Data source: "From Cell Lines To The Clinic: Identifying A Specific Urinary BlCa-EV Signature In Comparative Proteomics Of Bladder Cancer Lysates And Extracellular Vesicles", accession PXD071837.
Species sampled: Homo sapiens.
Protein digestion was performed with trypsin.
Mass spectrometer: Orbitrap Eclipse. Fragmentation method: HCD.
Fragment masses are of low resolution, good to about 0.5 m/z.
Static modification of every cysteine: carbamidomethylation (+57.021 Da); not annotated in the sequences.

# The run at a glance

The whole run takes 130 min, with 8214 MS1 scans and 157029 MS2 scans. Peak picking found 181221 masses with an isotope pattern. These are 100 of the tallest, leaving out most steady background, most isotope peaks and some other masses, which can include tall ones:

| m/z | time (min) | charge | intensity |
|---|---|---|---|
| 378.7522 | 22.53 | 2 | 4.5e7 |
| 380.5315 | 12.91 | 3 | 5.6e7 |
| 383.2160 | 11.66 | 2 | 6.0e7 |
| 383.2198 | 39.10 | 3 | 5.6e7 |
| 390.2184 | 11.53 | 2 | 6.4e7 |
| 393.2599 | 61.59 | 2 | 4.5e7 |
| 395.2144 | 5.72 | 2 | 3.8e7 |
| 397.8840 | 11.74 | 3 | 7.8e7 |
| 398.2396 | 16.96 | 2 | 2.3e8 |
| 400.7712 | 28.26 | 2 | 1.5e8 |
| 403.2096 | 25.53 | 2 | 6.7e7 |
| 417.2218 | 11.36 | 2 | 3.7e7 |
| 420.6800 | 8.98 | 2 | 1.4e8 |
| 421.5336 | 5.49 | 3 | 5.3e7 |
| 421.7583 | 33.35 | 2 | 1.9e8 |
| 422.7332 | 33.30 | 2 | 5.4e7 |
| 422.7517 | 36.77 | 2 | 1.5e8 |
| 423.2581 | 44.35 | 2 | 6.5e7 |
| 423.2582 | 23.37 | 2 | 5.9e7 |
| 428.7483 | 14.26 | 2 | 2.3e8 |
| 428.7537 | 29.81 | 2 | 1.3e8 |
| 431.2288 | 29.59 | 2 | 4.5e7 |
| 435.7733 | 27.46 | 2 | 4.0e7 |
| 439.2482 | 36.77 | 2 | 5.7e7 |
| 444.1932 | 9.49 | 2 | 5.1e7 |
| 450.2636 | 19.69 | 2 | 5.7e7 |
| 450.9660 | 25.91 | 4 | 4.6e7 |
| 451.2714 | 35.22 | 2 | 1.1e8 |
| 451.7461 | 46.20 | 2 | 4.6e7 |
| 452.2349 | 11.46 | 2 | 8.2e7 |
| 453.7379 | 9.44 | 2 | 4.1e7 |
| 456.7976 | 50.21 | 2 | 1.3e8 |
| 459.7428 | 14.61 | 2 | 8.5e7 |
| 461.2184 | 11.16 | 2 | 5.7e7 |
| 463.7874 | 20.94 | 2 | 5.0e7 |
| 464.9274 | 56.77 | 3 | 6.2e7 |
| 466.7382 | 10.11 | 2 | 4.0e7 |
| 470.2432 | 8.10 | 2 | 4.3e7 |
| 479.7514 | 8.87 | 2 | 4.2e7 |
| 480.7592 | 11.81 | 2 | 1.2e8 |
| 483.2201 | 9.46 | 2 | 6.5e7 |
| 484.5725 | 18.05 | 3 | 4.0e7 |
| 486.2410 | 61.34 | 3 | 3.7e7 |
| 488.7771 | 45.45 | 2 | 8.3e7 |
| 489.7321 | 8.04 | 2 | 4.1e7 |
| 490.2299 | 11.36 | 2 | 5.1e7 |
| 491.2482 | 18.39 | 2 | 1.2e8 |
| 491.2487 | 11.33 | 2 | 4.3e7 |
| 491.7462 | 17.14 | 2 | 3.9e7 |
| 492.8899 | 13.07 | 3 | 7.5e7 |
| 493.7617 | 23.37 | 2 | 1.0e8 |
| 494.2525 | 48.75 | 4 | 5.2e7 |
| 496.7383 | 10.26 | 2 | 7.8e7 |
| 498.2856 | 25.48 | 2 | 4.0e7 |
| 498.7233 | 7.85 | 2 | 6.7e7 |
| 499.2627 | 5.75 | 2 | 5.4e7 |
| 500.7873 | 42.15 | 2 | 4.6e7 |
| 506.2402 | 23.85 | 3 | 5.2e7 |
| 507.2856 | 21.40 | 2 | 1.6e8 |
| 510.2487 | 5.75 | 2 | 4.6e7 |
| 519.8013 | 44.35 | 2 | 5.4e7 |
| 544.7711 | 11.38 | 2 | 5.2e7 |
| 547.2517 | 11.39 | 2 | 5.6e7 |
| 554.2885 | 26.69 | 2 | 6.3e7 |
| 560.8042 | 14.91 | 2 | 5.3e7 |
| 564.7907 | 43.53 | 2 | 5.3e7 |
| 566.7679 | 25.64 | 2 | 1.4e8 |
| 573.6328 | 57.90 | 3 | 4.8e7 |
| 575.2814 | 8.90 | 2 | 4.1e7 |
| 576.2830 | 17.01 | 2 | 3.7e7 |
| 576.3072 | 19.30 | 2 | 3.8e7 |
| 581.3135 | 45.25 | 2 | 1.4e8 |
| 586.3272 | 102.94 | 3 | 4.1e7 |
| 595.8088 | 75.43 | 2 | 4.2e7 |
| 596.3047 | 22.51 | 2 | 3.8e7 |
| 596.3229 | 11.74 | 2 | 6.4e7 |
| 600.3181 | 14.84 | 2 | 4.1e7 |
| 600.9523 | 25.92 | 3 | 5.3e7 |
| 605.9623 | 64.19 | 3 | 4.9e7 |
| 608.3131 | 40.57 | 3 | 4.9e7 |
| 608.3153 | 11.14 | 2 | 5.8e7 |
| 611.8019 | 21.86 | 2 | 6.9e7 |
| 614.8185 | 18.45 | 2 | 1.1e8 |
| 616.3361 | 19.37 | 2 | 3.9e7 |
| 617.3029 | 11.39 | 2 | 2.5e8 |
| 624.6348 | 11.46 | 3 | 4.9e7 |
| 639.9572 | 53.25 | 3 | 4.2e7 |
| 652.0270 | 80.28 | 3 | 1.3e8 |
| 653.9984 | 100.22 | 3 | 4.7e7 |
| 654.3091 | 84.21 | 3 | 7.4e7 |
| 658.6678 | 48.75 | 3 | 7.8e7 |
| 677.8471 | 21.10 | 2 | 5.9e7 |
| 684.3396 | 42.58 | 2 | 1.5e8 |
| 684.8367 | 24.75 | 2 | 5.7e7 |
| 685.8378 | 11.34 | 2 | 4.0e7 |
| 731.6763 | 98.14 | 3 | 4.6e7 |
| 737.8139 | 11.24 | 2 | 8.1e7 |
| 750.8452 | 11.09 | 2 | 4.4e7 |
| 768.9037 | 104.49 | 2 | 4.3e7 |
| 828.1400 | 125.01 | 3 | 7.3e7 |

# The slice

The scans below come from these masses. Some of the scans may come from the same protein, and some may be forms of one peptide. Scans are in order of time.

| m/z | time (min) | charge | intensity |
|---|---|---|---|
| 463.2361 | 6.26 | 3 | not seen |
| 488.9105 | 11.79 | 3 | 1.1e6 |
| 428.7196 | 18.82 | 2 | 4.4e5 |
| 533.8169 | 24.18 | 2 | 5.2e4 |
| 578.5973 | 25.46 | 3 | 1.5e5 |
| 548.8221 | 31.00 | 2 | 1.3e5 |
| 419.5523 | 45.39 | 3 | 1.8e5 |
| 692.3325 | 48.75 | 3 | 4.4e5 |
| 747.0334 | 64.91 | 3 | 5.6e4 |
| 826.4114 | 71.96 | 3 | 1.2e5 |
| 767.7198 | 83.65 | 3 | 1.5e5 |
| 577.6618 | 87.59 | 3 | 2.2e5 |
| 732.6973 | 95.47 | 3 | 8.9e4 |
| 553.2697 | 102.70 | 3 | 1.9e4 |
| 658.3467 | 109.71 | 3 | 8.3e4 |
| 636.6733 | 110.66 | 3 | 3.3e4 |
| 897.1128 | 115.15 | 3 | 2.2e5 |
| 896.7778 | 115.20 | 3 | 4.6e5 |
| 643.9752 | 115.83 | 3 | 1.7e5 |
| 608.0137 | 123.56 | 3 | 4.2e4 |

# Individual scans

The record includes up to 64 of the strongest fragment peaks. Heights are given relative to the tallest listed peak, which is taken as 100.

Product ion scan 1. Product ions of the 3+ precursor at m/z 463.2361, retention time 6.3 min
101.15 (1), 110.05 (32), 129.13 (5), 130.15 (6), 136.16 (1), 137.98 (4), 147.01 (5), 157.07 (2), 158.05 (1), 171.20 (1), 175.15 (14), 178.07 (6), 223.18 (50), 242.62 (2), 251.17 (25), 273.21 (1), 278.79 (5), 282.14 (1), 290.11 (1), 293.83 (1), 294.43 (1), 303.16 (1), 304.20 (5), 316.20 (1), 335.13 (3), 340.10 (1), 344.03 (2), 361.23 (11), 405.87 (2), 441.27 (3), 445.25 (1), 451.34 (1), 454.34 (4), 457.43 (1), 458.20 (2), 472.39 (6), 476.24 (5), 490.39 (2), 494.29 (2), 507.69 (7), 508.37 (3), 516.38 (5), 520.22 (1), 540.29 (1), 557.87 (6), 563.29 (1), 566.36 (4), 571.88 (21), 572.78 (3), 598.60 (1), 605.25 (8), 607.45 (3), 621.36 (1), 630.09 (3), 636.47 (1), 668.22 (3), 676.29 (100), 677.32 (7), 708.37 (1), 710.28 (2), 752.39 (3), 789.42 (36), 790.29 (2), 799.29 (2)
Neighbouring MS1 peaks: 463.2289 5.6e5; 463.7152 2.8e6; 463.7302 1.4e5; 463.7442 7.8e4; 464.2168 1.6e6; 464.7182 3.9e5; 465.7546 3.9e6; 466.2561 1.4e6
Peptide candidates: {"RRQDEEEAQVK": "confident, 99%"}
From: mRNA export factor GLE1 (GLE1, Q53GS7)
Peak labels: y1-NH3 130.15, y1 147.01, b2(2+) 157.07, y4(2+) 223.18, b3 441.27, b7(2+) 472.39, b8(2+) 507.69, b9(2+) 571.88

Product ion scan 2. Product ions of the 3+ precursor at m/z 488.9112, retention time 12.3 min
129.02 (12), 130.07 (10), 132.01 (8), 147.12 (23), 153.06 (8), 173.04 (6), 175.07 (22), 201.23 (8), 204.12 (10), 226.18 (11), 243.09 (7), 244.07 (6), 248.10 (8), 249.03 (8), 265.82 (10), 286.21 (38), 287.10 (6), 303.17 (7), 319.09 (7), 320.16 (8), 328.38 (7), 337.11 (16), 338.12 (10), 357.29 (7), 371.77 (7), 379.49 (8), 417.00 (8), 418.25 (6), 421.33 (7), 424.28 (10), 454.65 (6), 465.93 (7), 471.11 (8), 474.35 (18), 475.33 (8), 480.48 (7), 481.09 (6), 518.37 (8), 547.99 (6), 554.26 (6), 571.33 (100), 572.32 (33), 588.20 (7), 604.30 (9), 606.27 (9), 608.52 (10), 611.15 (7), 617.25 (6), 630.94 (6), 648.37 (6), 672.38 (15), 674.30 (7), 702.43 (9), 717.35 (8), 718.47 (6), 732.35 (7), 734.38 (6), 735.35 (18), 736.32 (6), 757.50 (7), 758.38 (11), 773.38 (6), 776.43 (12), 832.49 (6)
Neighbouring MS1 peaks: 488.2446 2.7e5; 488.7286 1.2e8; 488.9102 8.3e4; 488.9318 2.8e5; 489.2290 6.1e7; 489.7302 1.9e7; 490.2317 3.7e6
Peptide candidates: {"QHAPGGGSTTPGLER": "confident, 99%"}
From: NUAK family SNF1-like kinase 2 (NUAK2, Q9H093)
Peak labels: y1 175.07, b2-H2O 248.10, y5(2+) 286.21, b7(2+) 303.17, b3-H2O 319.09, b3-NH3 320.16, b3 337.11, y4 474.35, y5-NH3 554.26, y5 571.33, y5 iso1 572.32, b7-NH3 588.20, y6 672.38, b8-H2O 674.30, y7 773.38

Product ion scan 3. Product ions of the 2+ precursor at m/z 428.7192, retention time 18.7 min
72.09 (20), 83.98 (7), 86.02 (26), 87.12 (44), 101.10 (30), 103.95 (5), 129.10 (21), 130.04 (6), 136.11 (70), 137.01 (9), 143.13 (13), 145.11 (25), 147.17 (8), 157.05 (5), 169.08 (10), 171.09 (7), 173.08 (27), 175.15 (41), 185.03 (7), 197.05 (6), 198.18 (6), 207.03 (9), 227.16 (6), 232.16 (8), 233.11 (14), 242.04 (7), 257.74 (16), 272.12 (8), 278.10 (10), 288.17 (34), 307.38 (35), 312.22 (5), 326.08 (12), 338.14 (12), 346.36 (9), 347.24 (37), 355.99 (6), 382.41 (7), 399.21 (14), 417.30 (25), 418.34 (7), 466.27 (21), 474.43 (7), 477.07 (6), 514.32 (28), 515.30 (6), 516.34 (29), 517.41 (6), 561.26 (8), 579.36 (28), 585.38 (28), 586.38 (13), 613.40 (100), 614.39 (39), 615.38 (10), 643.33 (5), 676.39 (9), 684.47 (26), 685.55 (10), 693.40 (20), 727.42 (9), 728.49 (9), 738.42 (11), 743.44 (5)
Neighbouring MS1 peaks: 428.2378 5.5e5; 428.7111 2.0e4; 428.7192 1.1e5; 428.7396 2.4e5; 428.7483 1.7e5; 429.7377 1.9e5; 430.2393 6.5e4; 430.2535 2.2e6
Peptide candidates: no reliable match

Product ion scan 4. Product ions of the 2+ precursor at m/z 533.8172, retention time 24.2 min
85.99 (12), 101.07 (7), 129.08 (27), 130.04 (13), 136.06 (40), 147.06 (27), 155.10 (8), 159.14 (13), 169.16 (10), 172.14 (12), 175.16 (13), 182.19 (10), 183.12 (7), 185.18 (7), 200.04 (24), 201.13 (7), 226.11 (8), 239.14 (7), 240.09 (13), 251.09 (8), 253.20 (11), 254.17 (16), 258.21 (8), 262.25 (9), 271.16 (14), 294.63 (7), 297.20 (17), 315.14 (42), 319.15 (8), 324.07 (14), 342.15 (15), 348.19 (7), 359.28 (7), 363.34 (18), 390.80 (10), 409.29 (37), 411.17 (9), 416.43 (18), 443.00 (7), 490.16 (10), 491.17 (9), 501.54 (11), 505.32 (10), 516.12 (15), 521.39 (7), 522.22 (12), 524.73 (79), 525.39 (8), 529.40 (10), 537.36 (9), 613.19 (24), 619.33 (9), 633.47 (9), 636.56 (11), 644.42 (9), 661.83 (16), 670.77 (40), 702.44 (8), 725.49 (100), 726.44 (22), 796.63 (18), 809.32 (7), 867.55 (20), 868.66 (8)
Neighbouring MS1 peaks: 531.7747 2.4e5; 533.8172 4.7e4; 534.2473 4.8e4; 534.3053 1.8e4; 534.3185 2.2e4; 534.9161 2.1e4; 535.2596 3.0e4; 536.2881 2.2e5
Peptide candidates: {"QAAAPVLTPAK": "confident, 99%"}
From: Dolichyl-diphosphooligosaccharide--protein glycosyltransferase subunit KCP2 (KRTCAP2, Q8N6L1)
Peak labels: L/I immonium 85.99, a1 101.07, y1-H2O 129.08, y1 147.06, a2 172.14, b2-H2O 182.19, b2 200.04, b3-H2O 253.20, b3-NH3 254.17, b3 271.16, y3-H2O 297.20, y3 315.14, b4-H2O 324.07, b4 342.15, y7(2+) 363.34, y4 416.43, b6-NH3 521.39, precursor-H2O(2+) 524.73, y5 529.40, b7-H2O 633.47, y7 725.49, y7 iso1 726.44, y8 796.63, y9 867.55, y9 iso1 868.66

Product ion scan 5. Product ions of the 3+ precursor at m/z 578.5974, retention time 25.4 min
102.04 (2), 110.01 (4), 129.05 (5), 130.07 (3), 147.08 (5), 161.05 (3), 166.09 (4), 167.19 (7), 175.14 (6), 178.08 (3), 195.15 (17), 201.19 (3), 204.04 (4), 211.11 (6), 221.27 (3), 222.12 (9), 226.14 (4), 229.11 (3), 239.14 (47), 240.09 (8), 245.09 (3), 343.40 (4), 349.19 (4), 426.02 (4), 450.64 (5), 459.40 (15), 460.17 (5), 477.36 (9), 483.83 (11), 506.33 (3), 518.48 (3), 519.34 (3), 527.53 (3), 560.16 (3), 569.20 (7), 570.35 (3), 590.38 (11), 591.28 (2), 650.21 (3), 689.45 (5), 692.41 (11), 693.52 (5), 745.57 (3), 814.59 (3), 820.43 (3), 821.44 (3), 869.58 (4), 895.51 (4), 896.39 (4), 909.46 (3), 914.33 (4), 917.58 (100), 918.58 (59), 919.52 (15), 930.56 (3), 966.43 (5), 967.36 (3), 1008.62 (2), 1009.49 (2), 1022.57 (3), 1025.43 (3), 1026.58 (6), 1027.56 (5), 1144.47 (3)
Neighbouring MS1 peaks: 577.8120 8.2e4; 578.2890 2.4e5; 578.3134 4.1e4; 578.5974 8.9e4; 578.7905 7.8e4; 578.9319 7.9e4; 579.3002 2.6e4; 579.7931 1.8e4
Peptide candidates: {"DESQHTESMVLQSSR": "confident, 99%"}
From: mRNA export factor GLE1 (GLE1, Q53GS7)
Peak labels: y1 175.14, y4(2+) 239.14, b2 245.09, y3 349.19, y4-H2O 459.40, y4 477.36, y5 590.38, y5 iso1 591.28, y6 689.45, y13(2+) 745.57, y7 820.43, b8-H2O 896.39, b8 914.33, b10 1144.47

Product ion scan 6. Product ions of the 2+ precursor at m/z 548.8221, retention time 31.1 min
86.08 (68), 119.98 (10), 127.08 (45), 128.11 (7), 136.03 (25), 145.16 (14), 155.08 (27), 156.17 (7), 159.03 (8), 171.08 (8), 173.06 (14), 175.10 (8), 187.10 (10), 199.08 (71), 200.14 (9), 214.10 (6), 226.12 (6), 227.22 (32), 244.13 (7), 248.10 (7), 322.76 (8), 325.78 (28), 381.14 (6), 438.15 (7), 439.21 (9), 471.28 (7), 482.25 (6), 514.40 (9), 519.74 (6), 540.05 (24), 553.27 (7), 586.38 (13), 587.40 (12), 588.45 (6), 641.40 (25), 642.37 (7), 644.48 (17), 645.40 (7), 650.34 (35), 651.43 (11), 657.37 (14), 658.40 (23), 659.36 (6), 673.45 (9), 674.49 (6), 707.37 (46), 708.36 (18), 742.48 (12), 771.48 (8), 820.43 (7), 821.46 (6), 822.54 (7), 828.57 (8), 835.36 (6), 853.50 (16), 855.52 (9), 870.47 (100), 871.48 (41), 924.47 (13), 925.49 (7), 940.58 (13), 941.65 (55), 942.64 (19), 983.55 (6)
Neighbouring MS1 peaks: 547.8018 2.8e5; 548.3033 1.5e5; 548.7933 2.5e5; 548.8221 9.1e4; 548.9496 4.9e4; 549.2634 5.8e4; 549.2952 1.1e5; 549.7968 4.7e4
Peptide candidates: {"EPVIKGAASPK": "possible, 45%", "QLLTPATGAPK": "unlikely, 5%"}
The evidence is split between these peptides.
From: Gamma-aminobutyric acid receptor subunit alpha-5 (GABRA5, P31644), if the peptide is right
Peak labels (first sequence): L/I immonium 86.08, a2 199.08, y2-H2O 226.12, b2 227.22, y2 244.13, b4 439.21, precursor-H2O(2+) 540.05, y7-NH3 641.40, y7-NH3 iso1 642.37, y7 658.40, y7 iso1 659.36, y8 771.48, b9-H2O 835.36, b9 853.50, y9 870.47, y9 iso1 871.48

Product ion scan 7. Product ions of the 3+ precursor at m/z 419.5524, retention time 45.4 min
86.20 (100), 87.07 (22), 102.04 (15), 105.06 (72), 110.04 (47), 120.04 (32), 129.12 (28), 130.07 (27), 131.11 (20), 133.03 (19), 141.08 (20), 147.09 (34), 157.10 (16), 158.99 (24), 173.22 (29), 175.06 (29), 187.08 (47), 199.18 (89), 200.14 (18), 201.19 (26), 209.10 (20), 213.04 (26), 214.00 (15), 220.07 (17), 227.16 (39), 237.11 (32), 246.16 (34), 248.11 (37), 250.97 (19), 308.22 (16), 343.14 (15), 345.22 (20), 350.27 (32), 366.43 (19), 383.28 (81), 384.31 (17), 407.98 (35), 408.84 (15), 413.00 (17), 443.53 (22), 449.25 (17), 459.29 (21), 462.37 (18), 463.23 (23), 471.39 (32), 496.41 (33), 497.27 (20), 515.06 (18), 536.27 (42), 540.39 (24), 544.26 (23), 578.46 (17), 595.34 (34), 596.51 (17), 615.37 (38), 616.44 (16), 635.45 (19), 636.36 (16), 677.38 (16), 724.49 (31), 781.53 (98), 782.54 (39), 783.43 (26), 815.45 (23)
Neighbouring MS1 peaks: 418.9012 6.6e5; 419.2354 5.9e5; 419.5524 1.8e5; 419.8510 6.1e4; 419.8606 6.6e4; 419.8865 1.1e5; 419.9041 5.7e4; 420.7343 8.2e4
Peptide candidates: {"GEIAASIATHMR": "confident, 99%"}
From: Protein SCO1 homolog, mitochondrial (SCO1, O75880)
Peak labels: L/I immonium 86.20, H immonium 110.04, y1-H2O 157.10, a2 158.99, y1 175.06, b2 187.08, y5(2+) 308.22, b9(2+) or y7(2+) 407.98, y10(2+) 536.27, y4 544.26, y5 615.37, y5 iso1 616.44, y7 815.45

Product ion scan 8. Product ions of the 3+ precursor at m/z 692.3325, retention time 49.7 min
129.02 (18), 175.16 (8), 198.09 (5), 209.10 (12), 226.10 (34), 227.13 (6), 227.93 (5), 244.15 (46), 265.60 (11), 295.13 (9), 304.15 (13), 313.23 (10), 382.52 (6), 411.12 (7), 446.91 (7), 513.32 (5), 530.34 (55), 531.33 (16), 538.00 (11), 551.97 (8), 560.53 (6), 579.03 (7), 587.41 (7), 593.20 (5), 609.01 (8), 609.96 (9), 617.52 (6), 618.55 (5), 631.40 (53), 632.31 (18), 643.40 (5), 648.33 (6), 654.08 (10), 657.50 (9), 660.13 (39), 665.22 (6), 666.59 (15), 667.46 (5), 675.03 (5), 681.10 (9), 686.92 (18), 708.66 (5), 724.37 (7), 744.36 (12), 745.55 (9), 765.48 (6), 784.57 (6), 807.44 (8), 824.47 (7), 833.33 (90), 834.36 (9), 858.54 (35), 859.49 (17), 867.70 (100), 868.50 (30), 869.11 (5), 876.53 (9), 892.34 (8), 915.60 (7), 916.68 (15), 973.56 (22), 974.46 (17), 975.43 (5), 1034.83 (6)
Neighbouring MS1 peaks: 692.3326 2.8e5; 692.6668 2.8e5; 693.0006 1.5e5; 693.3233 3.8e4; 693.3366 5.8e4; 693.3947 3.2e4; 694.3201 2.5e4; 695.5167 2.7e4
Peptide candidates: {"DKDLDQEEM[+15.9949]HSSLRSLR": "unlikely, 30%", "LERDDDLETCGSPGGLKGR": "unlikely, 25%"}
The evidence is split between these peptides.
Peak labels (first sequence): y1 175.16, b2-H2O 226.10, b2 244.15, y4-H2O 513.32, b5 587.41, y16(3+) 654.08, y11(2+) 681.10, y14(2+) 858.54, y15(2+) 916.68, b8 973.56, b8 iso1 974.46

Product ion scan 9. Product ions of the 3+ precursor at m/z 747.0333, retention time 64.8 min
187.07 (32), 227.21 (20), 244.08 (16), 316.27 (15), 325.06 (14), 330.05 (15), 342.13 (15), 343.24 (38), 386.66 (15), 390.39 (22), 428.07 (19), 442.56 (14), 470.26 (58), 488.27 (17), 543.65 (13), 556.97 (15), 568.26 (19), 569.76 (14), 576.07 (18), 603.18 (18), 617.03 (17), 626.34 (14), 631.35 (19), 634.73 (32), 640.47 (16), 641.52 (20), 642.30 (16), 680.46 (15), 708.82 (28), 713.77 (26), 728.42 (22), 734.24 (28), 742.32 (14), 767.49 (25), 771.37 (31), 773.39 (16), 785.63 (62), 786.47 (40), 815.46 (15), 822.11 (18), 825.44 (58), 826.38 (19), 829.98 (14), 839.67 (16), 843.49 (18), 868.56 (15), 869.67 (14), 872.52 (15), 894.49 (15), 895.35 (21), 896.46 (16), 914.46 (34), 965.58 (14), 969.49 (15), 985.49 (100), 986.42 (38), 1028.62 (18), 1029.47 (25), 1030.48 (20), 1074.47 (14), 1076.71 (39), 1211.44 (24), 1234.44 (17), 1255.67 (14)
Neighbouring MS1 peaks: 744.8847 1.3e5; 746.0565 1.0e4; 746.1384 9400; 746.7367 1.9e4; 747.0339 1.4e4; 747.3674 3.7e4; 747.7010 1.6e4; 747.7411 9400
Peptide candidates: {"TLTLHCVCPENEGSAQVPVK": "confident, 99%"}
From: Plexin-A3 (PLXNA3, P51805)
Peak labels: a2 187.07, b3 316.27, y3 343.24, y6 641.52, y7 728.42, y8-H2O 767.49, y8 785.63, y8 iso1 786.47, b7 825.44, b7 iso1 826.38, y9 914.46, b8 985.49, b8 iso1 986.42, y10 1028.62, b10 1211.44

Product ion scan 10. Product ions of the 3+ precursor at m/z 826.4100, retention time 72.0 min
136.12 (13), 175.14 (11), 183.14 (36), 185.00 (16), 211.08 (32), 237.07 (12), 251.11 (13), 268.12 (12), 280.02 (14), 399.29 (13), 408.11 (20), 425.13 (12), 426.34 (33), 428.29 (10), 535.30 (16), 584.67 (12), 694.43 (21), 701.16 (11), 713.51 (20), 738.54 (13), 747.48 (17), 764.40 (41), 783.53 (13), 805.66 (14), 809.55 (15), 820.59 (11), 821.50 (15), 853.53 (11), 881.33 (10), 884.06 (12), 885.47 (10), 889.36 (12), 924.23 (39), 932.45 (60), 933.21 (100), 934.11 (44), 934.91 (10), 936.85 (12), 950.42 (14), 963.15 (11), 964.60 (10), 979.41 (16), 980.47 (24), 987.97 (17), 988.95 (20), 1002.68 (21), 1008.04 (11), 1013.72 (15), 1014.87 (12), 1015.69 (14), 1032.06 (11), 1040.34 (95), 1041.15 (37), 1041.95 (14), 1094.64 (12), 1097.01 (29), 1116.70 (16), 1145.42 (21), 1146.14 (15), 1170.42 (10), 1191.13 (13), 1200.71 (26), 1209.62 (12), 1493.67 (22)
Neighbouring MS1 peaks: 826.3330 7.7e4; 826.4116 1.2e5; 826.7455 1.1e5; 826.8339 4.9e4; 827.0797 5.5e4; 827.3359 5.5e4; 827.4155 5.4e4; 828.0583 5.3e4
Peptide candidates: {"STPLSQPSAN[+0.9840]GVQTEGLDYDRLK": "confident, 99%"}
From: Protein enabled homolog (ENAH, Q8N8S7)
Peak labels: Y immonium 136.12, b3-H2O 268.12, b4 or y3-NH3 399.29, y5 694.43, y13-H2O(2+) 738.54, y13(2+) 747.48, y6 809.55, precursor-H2O(3+) 820.59, y16(2+) 884.06, y17(2+) 932.45, y8 979.41, y19(2+) 1040.34, y20(2+) 1097.01, y21(2+) 1145.42, y10 1209.62, y13 1493.67

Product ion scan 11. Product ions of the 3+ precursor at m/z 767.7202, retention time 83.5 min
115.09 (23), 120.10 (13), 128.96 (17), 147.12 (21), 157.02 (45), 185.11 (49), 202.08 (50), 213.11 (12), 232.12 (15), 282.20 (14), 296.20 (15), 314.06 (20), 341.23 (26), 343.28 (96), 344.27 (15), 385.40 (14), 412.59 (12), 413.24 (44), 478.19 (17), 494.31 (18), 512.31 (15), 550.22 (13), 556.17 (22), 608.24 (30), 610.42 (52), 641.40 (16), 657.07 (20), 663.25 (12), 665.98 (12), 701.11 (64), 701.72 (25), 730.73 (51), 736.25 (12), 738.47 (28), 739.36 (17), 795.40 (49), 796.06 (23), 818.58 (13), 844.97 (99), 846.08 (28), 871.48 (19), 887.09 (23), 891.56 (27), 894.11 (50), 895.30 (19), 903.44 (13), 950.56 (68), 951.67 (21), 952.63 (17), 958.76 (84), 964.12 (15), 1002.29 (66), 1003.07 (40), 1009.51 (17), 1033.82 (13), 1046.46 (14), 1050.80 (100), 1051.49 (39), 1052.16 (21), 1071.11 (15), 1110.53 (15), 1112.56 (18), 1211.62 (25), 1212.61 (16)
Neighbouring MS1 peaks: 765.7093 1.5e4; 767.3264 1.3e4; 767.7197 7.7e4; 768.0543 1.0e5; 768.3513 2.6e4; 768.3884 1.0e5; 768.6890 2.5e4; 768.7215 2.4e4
Peptide candidates: {"SNPSEVVEFTTCPDKPGIPVK": "confident, 99%"}
From: Fibronectin type-III domain-containing protein 3A (FNDC3A, Q9Y2H6)
Peak labels: F immonium 120.10, y1 147.12, b2 202.08, b3-NH3 282.20, y3 343.28, y10(2+) 556.17, y6 610.42, y12(2+) 657.07, y19(3+) 701.11, y13(2+) 730.73, y7 738.47, y7 iso1 739.36, y14(2+) 795.40, y16(2+) 894.11, y9 950.56, y9 iso1 951.67, y17(2+) 958.76, y18(2+) 1002.29, y19(2+) 1050.80, y10 1110.53, y11 1211.62, y11 iso1 1212.61

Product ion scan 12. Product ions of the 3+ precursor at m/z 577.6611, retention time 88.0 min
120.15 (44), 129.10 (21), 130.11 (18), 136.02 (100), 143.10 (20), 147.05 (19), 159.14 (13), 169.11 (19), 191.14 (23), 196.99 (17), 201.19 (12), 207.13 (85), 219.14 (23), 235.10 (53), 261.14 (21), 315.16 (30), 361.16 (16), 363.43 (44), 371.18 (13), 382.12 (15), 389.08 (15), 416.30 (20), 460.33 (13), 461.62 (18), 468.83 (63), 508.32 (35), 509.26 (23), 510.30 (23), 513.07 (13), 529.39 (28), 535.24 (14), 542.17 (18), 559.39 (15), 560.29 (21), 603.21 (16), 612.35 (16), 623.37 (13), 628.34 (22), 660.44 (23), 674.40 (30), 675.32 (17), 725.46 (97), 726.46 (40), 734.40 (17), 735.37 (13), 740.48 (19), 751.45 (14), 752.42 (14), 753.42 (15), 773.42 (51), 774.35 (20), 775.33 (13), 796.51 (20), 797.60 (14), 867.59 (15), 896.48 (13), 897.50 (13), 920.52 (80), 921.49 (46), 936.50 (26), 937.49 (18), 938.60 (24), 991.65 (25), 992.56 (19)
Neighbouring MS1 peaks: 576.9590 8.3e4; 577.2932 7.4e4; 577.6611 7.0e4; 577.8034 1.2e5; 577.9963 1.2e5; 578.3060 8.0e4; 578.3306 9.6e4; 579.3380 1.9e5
Compared with scan 4, the neutral mass is about 664.34 Da heavier. Shared peaks include that scan's y1, y3, y4, y5, y7, y7(2+), y8 and y9.
Peptide candidates: {"ISSTLYQAAAPVLTPAK": "confident, 99%"}
From: Dolichyl-diphosphooligosaccharide--protein glycosyltransferase subunit KCP2 (KRTCAP2, Q8N6L1)
Peak labels: y1-H2O 129.10, Y immonium 136.02, y1 147.05, b2 201.19, y3 315.16, y7(2+) 363.43, b4-H2O 371.18, b4 389.08, y4 416.30, y5 529.39, y6 628.34, y7 725.46, y7 iso1 726.46, y8 796.51, y9 867.59, y10 938.60

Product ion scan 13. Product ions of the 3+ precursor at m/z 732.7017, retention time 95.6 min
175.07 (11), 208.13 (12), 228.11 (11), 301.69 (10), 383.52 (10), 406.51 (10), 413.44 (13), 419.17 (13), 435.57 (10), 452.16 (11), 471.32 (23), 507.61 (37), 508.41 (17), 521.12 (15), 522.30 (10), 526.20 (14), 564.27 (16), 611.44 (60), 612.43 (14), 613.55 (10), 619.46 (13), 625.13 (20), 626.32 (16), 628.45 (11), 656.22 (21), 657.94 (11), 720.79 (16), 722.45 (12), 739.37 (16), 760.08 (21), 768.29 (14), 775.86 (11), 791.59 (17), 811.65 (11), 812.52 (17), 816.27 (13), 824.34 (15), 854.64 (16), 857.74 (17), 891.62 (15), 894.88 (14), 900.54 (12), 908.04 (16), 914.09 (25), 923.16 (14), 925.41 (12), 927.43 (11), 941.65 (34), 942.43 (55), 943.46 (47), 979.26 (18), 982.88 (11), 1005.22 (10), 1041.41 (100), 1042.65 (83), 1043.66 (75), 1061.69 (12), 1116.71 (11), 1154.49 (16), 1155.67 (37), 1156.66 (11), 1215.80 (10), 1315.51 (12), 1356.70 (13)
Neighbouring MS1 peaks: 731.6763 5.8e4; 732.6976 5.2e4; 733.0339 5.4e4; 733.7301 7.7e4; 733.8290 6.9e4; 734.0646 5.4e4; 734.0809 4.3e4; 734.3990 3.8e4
Peptide candidates: {"CNLHMN[+0.9840]GNVITSDQPILLR": "possible, 55%", "CN[+0.9840]LHMNGNVITSDQPILLR": "unlikely, 30%", "CNLHMNGN[+0.9840]VITSDQPILLR": "unlikely, 10%"}
These differ only in where the modification sits.
From: Polymerase delta-interacting protein 3 (POLDIP3, Q9BY77)
Peak labels (first sequence): y1 175.07, y8(2+) 471.32, b9(2+) 521.12, y5 611.44, y5 iso1 612.43, b5 656.22, y6-NH3 722.45, y6 739.37, y7 854.64, y8 941.65, b8 942.43, b9 1041.41, b10 1154.49, y10 1155.67, y10 iso1 1156.66

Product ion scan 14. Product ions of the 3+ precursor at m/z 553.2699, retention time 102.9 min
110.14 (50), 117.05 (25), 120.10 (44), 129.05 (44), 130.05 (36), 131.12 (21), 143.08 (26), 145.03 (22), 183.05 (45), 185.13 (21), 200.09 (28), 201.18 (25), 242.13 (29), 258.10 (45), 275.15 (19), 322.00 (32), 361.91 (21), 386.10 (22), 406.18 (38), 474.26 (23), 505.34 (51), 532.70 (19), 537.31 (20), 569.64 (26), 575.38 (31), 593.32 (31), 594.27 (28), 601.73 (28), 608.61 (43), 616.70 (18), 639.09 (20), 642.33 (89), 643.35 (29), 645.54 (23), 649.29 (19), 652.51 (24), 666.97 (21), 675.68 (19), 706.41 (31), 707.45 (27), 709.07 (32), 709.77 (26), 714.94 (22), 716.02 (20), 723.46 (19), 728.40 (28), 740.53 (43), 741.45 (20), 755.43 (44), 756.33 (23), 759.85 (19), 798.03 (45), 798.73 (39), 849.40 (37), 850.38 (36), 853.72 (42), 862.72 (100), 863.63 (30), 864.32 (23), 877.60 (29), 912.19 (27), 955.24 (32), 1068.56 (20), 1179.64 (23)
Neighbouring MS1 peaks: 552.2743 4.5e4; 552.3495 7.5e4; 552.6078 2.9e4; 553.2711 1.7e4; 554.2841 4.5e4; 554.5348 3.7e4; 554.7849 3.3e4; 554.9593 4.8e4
Peptide candidates: {"KICICNYGFVGNGR": "probable, 90%"}
From: Sushi domain-containing protein 1 (SUSD1, Q6UWL2)
Peak labels: F immonium 120.10, b2 242.13, b4(2+) 258.10, b8(2+) 505.34, y6 649.29, y7 706.41, y12(2+) 709.07

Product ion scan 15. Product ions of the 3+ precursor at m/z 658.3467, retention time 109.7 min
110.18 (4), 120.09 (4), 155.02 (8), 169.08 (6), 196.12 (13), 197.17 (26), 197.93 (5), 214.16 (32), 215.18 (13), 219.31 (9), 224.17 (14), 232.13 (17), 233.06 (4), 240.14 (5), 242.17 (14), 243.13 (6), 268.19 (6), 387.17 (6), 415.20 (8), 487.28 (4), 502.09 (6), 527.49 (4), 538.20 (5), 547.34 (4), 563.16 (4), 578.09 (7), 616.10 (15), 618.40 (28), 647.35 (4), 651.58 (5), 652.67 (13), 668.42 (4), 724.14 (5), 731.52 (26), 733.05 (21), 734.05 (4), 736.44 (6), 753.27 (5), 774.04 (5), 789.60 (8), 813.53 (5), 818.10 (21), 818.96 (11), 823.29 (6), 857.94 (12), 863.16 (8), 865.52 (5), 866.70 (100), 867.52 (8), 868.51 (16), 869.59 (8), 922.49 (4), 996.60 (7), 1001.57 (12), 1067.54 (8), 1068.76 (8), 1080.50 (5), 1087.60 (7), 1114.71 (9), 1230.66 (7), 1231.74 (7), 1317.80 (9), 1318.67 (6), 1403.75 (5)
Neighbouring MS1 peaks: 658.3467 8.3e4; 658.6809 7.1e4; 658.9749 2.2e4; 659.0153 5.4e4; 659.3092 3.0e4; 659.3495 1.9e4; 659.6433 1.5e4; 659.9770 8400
Peptide candidates: {"QLPGLFSYAQHIASIDGR": "confident, 99%"}
From: Mitochondrial carrier homolog 2 (MTCH2, Q9Y6C9)
Peak labels: H immonium 110.18, F immonium 120.09, a2 or y2-H2O 214.16, b2-H2O 224.17, y2 232.13, b2 242.17, y5 547.34, y11(2+) 616.10, y6 618.40, precursor-H2O(3+) 652.67, y7 731.52, y13(2+) 733.05, y14(2+) 789.60, y15(2+) 818.10, y16(2+) 866.70, y8 868.51, y8 iso1 869.59, y9 996.60, y10 1067.54, b10-H2O 1087.60, y11 1230.66, y12 1317.80, y12 iso1 1318.67

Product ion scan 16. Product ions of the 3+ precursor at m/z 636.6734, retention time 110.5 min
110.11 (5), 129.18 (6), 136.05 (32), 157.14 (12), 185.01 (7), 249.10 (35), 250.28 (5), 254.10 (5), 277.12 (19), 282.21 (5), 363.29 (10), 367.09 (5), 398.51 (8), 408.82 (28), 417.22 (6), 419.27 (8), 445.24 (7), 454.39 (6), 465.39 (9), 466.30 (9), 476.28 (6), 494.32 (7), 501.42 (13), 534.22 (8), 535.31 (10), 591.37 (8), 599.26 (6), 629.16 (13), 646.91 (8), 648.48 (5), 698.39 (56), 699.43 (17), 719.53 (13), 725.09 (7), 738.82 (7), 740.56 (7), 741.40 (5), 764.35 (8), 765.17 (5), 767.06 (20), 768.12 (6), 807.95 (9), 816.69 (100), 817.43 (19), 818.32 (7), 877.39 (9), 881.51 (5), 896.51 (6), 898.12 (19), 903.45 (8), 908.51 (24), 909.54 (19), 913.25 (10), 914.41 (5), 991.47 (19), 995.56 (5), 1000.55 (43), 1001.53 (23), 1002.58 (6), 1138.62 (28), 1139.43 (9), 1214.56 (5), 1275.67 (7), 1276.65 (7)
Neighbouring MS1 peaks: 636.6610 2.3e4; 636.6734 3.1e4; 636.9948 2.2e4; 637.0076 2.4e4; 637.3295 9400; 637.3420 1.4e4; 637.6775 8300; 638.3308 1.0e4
Peptide candidates: {"YPLAPGVPLPSPQDLMGR": "confident, 98%"}
From: 1-phosphatidylinositol 4,5-bisphosphate phosphodiesterase beta-3 (PLCB3, Q01970)
Peak labels: Y immonium 136.05, y1-H2O 157.14, y3 363.29, b8(2+) 398.51, y7(2+) 408.82, b4 445.24, y4 476.28, b10-H2O(2+) 494.32, y5 591.37, b6 599.26, b7 698.39, b7 iso1 699.43, y6 719.53, y7 816.69, y8 903.45, b9 908.51, y9 1000.55, y9 iso1 1001.53

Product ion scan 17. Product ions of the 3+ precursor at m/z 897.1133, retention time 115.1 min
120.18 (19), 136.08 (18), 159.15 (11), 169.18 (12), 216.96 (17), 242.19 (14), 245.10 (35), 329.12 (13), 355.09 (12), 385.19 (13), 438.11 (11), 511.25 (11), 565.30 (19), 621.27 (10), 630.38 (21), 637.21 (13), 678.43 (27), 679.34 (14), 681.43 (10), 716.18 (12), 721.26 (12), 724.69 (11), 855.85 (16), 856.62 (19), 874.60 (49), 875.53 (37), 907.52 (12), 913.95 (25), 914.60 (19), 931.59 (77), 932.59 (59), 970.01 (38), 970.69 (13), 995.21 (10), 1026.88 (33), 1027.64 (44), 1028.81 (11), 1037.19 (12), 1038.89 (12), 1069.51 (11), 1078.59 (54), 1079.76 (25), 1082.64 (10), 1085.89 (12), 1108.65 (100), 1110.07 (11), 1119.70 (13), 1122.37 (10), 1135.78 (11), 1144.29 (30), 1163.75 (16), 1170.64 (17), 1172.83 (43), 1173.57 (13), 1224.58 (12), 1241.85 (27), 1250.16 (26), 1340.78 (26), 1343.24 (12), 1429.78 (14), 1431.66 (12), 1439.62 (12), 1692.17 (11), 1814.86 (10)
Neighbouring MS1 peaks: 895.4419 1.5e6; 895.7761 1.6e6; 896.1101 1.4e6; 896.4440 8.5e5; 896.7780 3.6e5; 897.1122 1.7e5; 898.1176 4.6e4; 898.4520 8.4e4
Peptide candidates: unidentified

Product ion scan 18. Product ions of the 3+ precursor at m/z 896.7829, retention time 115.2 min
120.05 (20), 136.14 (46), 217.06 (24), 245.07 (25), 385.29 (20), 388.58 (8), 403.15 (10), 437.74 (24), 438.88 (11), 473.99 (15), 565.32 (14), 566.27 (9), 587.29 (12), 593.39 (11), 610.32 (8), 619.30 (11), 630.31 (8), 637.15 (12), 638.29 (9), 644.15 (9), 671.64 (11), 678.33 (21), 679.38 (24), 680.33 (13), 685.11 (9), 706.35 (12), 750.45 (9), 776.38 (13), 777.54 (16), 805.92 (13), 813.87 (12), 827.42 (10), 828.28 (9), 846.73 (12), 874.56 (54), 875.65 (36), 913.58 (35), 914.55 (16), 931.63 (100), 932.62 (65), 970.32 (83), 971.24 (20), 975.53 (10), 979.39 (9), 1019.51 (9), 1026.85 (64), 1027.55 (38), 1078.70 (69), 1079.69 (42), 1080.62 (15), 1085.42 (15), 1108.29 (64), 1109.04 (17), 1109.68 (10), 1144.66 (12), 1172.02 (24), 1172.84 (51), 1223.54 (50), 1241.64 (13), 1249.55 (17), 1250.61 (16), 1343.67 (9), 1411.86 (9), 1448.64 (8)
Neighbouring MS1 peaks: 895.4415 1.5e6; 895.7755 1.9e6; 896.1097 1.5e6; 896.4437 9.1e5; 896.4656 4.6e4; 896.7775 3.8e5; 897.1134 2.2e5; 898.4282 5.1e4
Peptide candidates: {"DETGAYLIDRDPTYFGPVLNYLR": "confident, 99%"}
From: BTB/POZ domain-containing protein KCTD5 (KCTD5, Q9NXV2)
Peak labels: F immonium 120.05, Y immonium 136.14, a2 217.06, b2 245.07, b4-H2O 385.29, b4 403.15, y7(2+) 437.74, y4 565.32, b6-H2O 619.30, b6 637.15, y5 678.33, y17(3+) 685.11, b7 750.45, y6 777.54, b14(2+) 805.92, y7 874.56, y7 iso1 875.65, y15(2+) or y8-H2O 913.58, y8 931.63, y8 iso1 932.62, y16(2+) 970.32, y17(2+) 1026.85, y9 1078.70, y9 iso1 1079.69, y18(2+) 1108.29, y20(2+) 1172.02, y10-H2O 1223.54, y10 1241.64, b11 1249.55, b11 iso1 1250.61

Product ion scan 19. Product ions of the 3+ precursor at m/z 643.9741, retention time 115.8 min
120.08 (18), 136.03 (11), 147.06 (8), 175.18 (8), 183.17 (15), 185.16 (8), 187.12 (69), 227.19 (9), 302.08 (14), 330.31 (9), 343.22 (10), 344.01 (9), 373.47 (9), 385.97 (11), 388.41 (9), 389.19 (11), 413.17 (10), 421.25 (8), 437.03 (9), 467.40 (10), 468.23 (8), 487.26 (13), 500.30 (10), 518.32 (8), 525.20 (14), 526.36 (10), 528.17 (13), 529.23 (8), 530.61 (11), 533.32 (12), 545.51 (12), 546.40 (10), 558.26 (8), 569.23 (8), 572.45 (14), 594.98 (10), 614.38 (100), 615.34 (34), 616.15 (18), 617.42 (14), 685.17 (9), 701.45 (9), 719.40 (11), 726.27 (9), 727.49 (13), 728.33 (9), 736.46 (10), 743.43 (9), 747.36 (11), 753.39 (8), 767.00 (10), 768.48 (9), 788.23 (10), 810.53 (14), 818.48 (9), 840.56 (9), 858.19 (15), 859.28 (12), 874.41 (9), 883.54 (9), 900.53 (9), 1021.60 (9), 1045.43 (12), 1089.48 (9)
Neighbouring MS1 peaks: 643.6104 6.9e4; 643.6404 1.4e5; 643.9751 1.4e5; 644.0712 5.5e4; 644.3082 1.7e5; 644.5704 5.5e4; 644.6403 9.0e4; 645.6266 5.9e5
Peptide candidates: {"ADAEARAEFPEEARPDR": "possible, 55%", "ADGEAPSALPYCYFLQK": "unlikely, 10%"}
The evidence is split between these peptides.
From: Transketolase-like protein 1 (TKTL1, P51854), if the peptide is right
Peak labels (first sequence): F immonium 120.08, y1 175.18, b2 187.12, b7(2+) 343.22, y5 or b6 614.38, y6 743.43

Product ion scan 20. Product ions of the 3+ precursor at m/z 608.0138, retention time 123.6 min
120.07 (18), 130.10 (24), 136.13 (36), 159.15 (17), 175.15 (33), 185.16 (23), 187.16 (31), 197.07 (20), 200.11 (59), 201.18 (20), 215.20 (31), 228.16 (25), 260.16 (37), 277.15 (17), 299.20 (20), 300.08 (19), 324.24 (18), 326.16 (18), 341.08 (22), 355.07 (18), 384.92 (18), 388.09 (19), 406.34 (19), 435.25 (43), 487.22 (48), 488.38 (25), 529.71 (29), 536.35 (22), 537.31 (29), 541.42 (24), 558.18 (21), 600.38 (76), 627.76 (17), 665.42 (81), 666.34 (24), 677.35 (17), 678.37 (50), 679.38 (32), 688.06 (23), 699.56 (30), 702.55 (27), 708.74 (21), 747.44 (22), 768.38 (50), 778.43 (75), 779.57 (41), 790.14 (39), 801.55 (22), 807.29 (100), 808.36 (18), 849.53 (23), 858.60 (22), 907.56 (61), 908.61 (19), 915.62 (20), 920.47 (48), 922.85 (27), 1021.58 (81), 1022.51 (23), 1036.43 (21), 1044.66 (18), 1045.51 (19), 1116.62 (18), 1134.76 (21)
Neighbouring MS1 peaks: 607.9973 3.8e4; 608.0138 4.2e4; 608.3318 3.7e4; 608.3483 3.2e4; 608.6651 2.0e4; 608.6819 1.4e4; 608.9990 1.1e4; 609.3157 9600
Peptide candidates: {"YPLIIVSEEIEYLLK": "confident, 98%"}
From: Switch-associated protein 70 (SWAP70, Q9UH65)
Peak labels: y1-NH3 130.10, Y immonium 136.13, y3(2+) 187.16, y2 260.16, b7-H2O(2+) 384.92, b4 487.22, y4 536.35, b5 600.38, y5 665.42, y5 iso1 666.34, b6 699.56, y6 778.43, y6 iso1 779.57, y7 907.56, y7 iso1 908.61, b8 915.62, y8 1036.43, b9 1044.66

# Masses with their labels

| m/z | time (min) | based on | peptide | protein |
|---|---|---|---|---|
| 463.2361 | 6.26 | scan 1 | RRQDEEEAQVK | GLE1 |
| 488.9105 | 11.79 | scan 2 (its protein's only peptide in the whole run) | QHAPGGGSTTPGLER | NUAK2 (rests on one peptide) |
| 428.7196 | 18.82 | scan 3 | unlabelled | - |
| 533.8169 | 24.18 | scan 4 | QAAAPVLTPAK | KRTCAP2 |
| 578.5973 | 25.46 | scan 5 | DESQHTESMVLQSSR | GLE1 |
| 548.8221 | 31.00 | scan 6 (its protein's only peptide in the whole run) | EPVIKGAASPK (only a guess) | GABRA5, if the peptide is right (rests on one peptide) |
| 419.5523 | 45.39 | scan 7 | GEIAASIATHMR | SCO1 |
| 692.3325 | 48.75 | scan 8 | DKDLDQEEM[+15.9949]HSSLRSLR (only a guess) | - |
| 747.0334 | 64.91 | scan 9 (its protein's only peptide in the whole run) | TLTLHCVCPENEGSAQVPVK | PLXNA3 (rests on one peptide) |
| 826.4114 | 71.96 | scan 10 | STPLSQPSAN[+0.9840]GVQTEGLDYDRLK | ENAH |
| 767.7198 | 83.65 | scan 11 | SNPSEVVEFTTCPDKPGIPVK | FNDC3A |
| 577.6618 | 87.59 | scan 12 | ISSTLYQAAAPVLTPAK | KRTCAP2 |
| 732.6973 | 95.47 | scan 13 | CNLHMN[+0.9840]GNVITSDQPILLR (site uncertain) | POLDIP3 |
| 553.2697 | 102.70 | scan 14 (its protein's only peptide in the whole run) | KICICNYGFVGNGR | SUSD1 (rests on one peptide) |
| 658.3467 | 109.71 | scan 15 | QLPGLFSYAQHIASIDGR | MTCH2 |
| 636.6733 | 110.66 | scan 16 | YPLAPGVPLPSPQDLMGR | PLCB3 |
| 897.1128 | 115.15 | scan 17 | unlabelled | - |
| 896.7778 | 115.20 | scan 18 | DETGAYLIDRDPTYFGPVLNYLR | KCTD5 |
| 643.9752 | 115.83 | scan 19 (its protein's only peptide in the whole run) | ADAEARAEFPEEARPDR (uncertain) | TKTL1, if the peptide is right (rests on one peptide) |
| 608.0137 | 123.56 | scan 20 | YPLIIVSEEIEYLLK | SWAP70 |

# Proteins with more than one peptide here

- Scans 1 and 5: 2 peptides of mRNA export factor GLE1 (GLE1, Q53GS7). These scans cover residues 110-124 and 337-347 of its 698 residues.
- Scans 4 and 12: 2 peptides of Dolichyl-diphosphooligosaccharide--protein glycosyltransferase subunit KCP2 (KRTCAP2, Q8N6L1). These scans cover residues 111-127 of its 136 residues.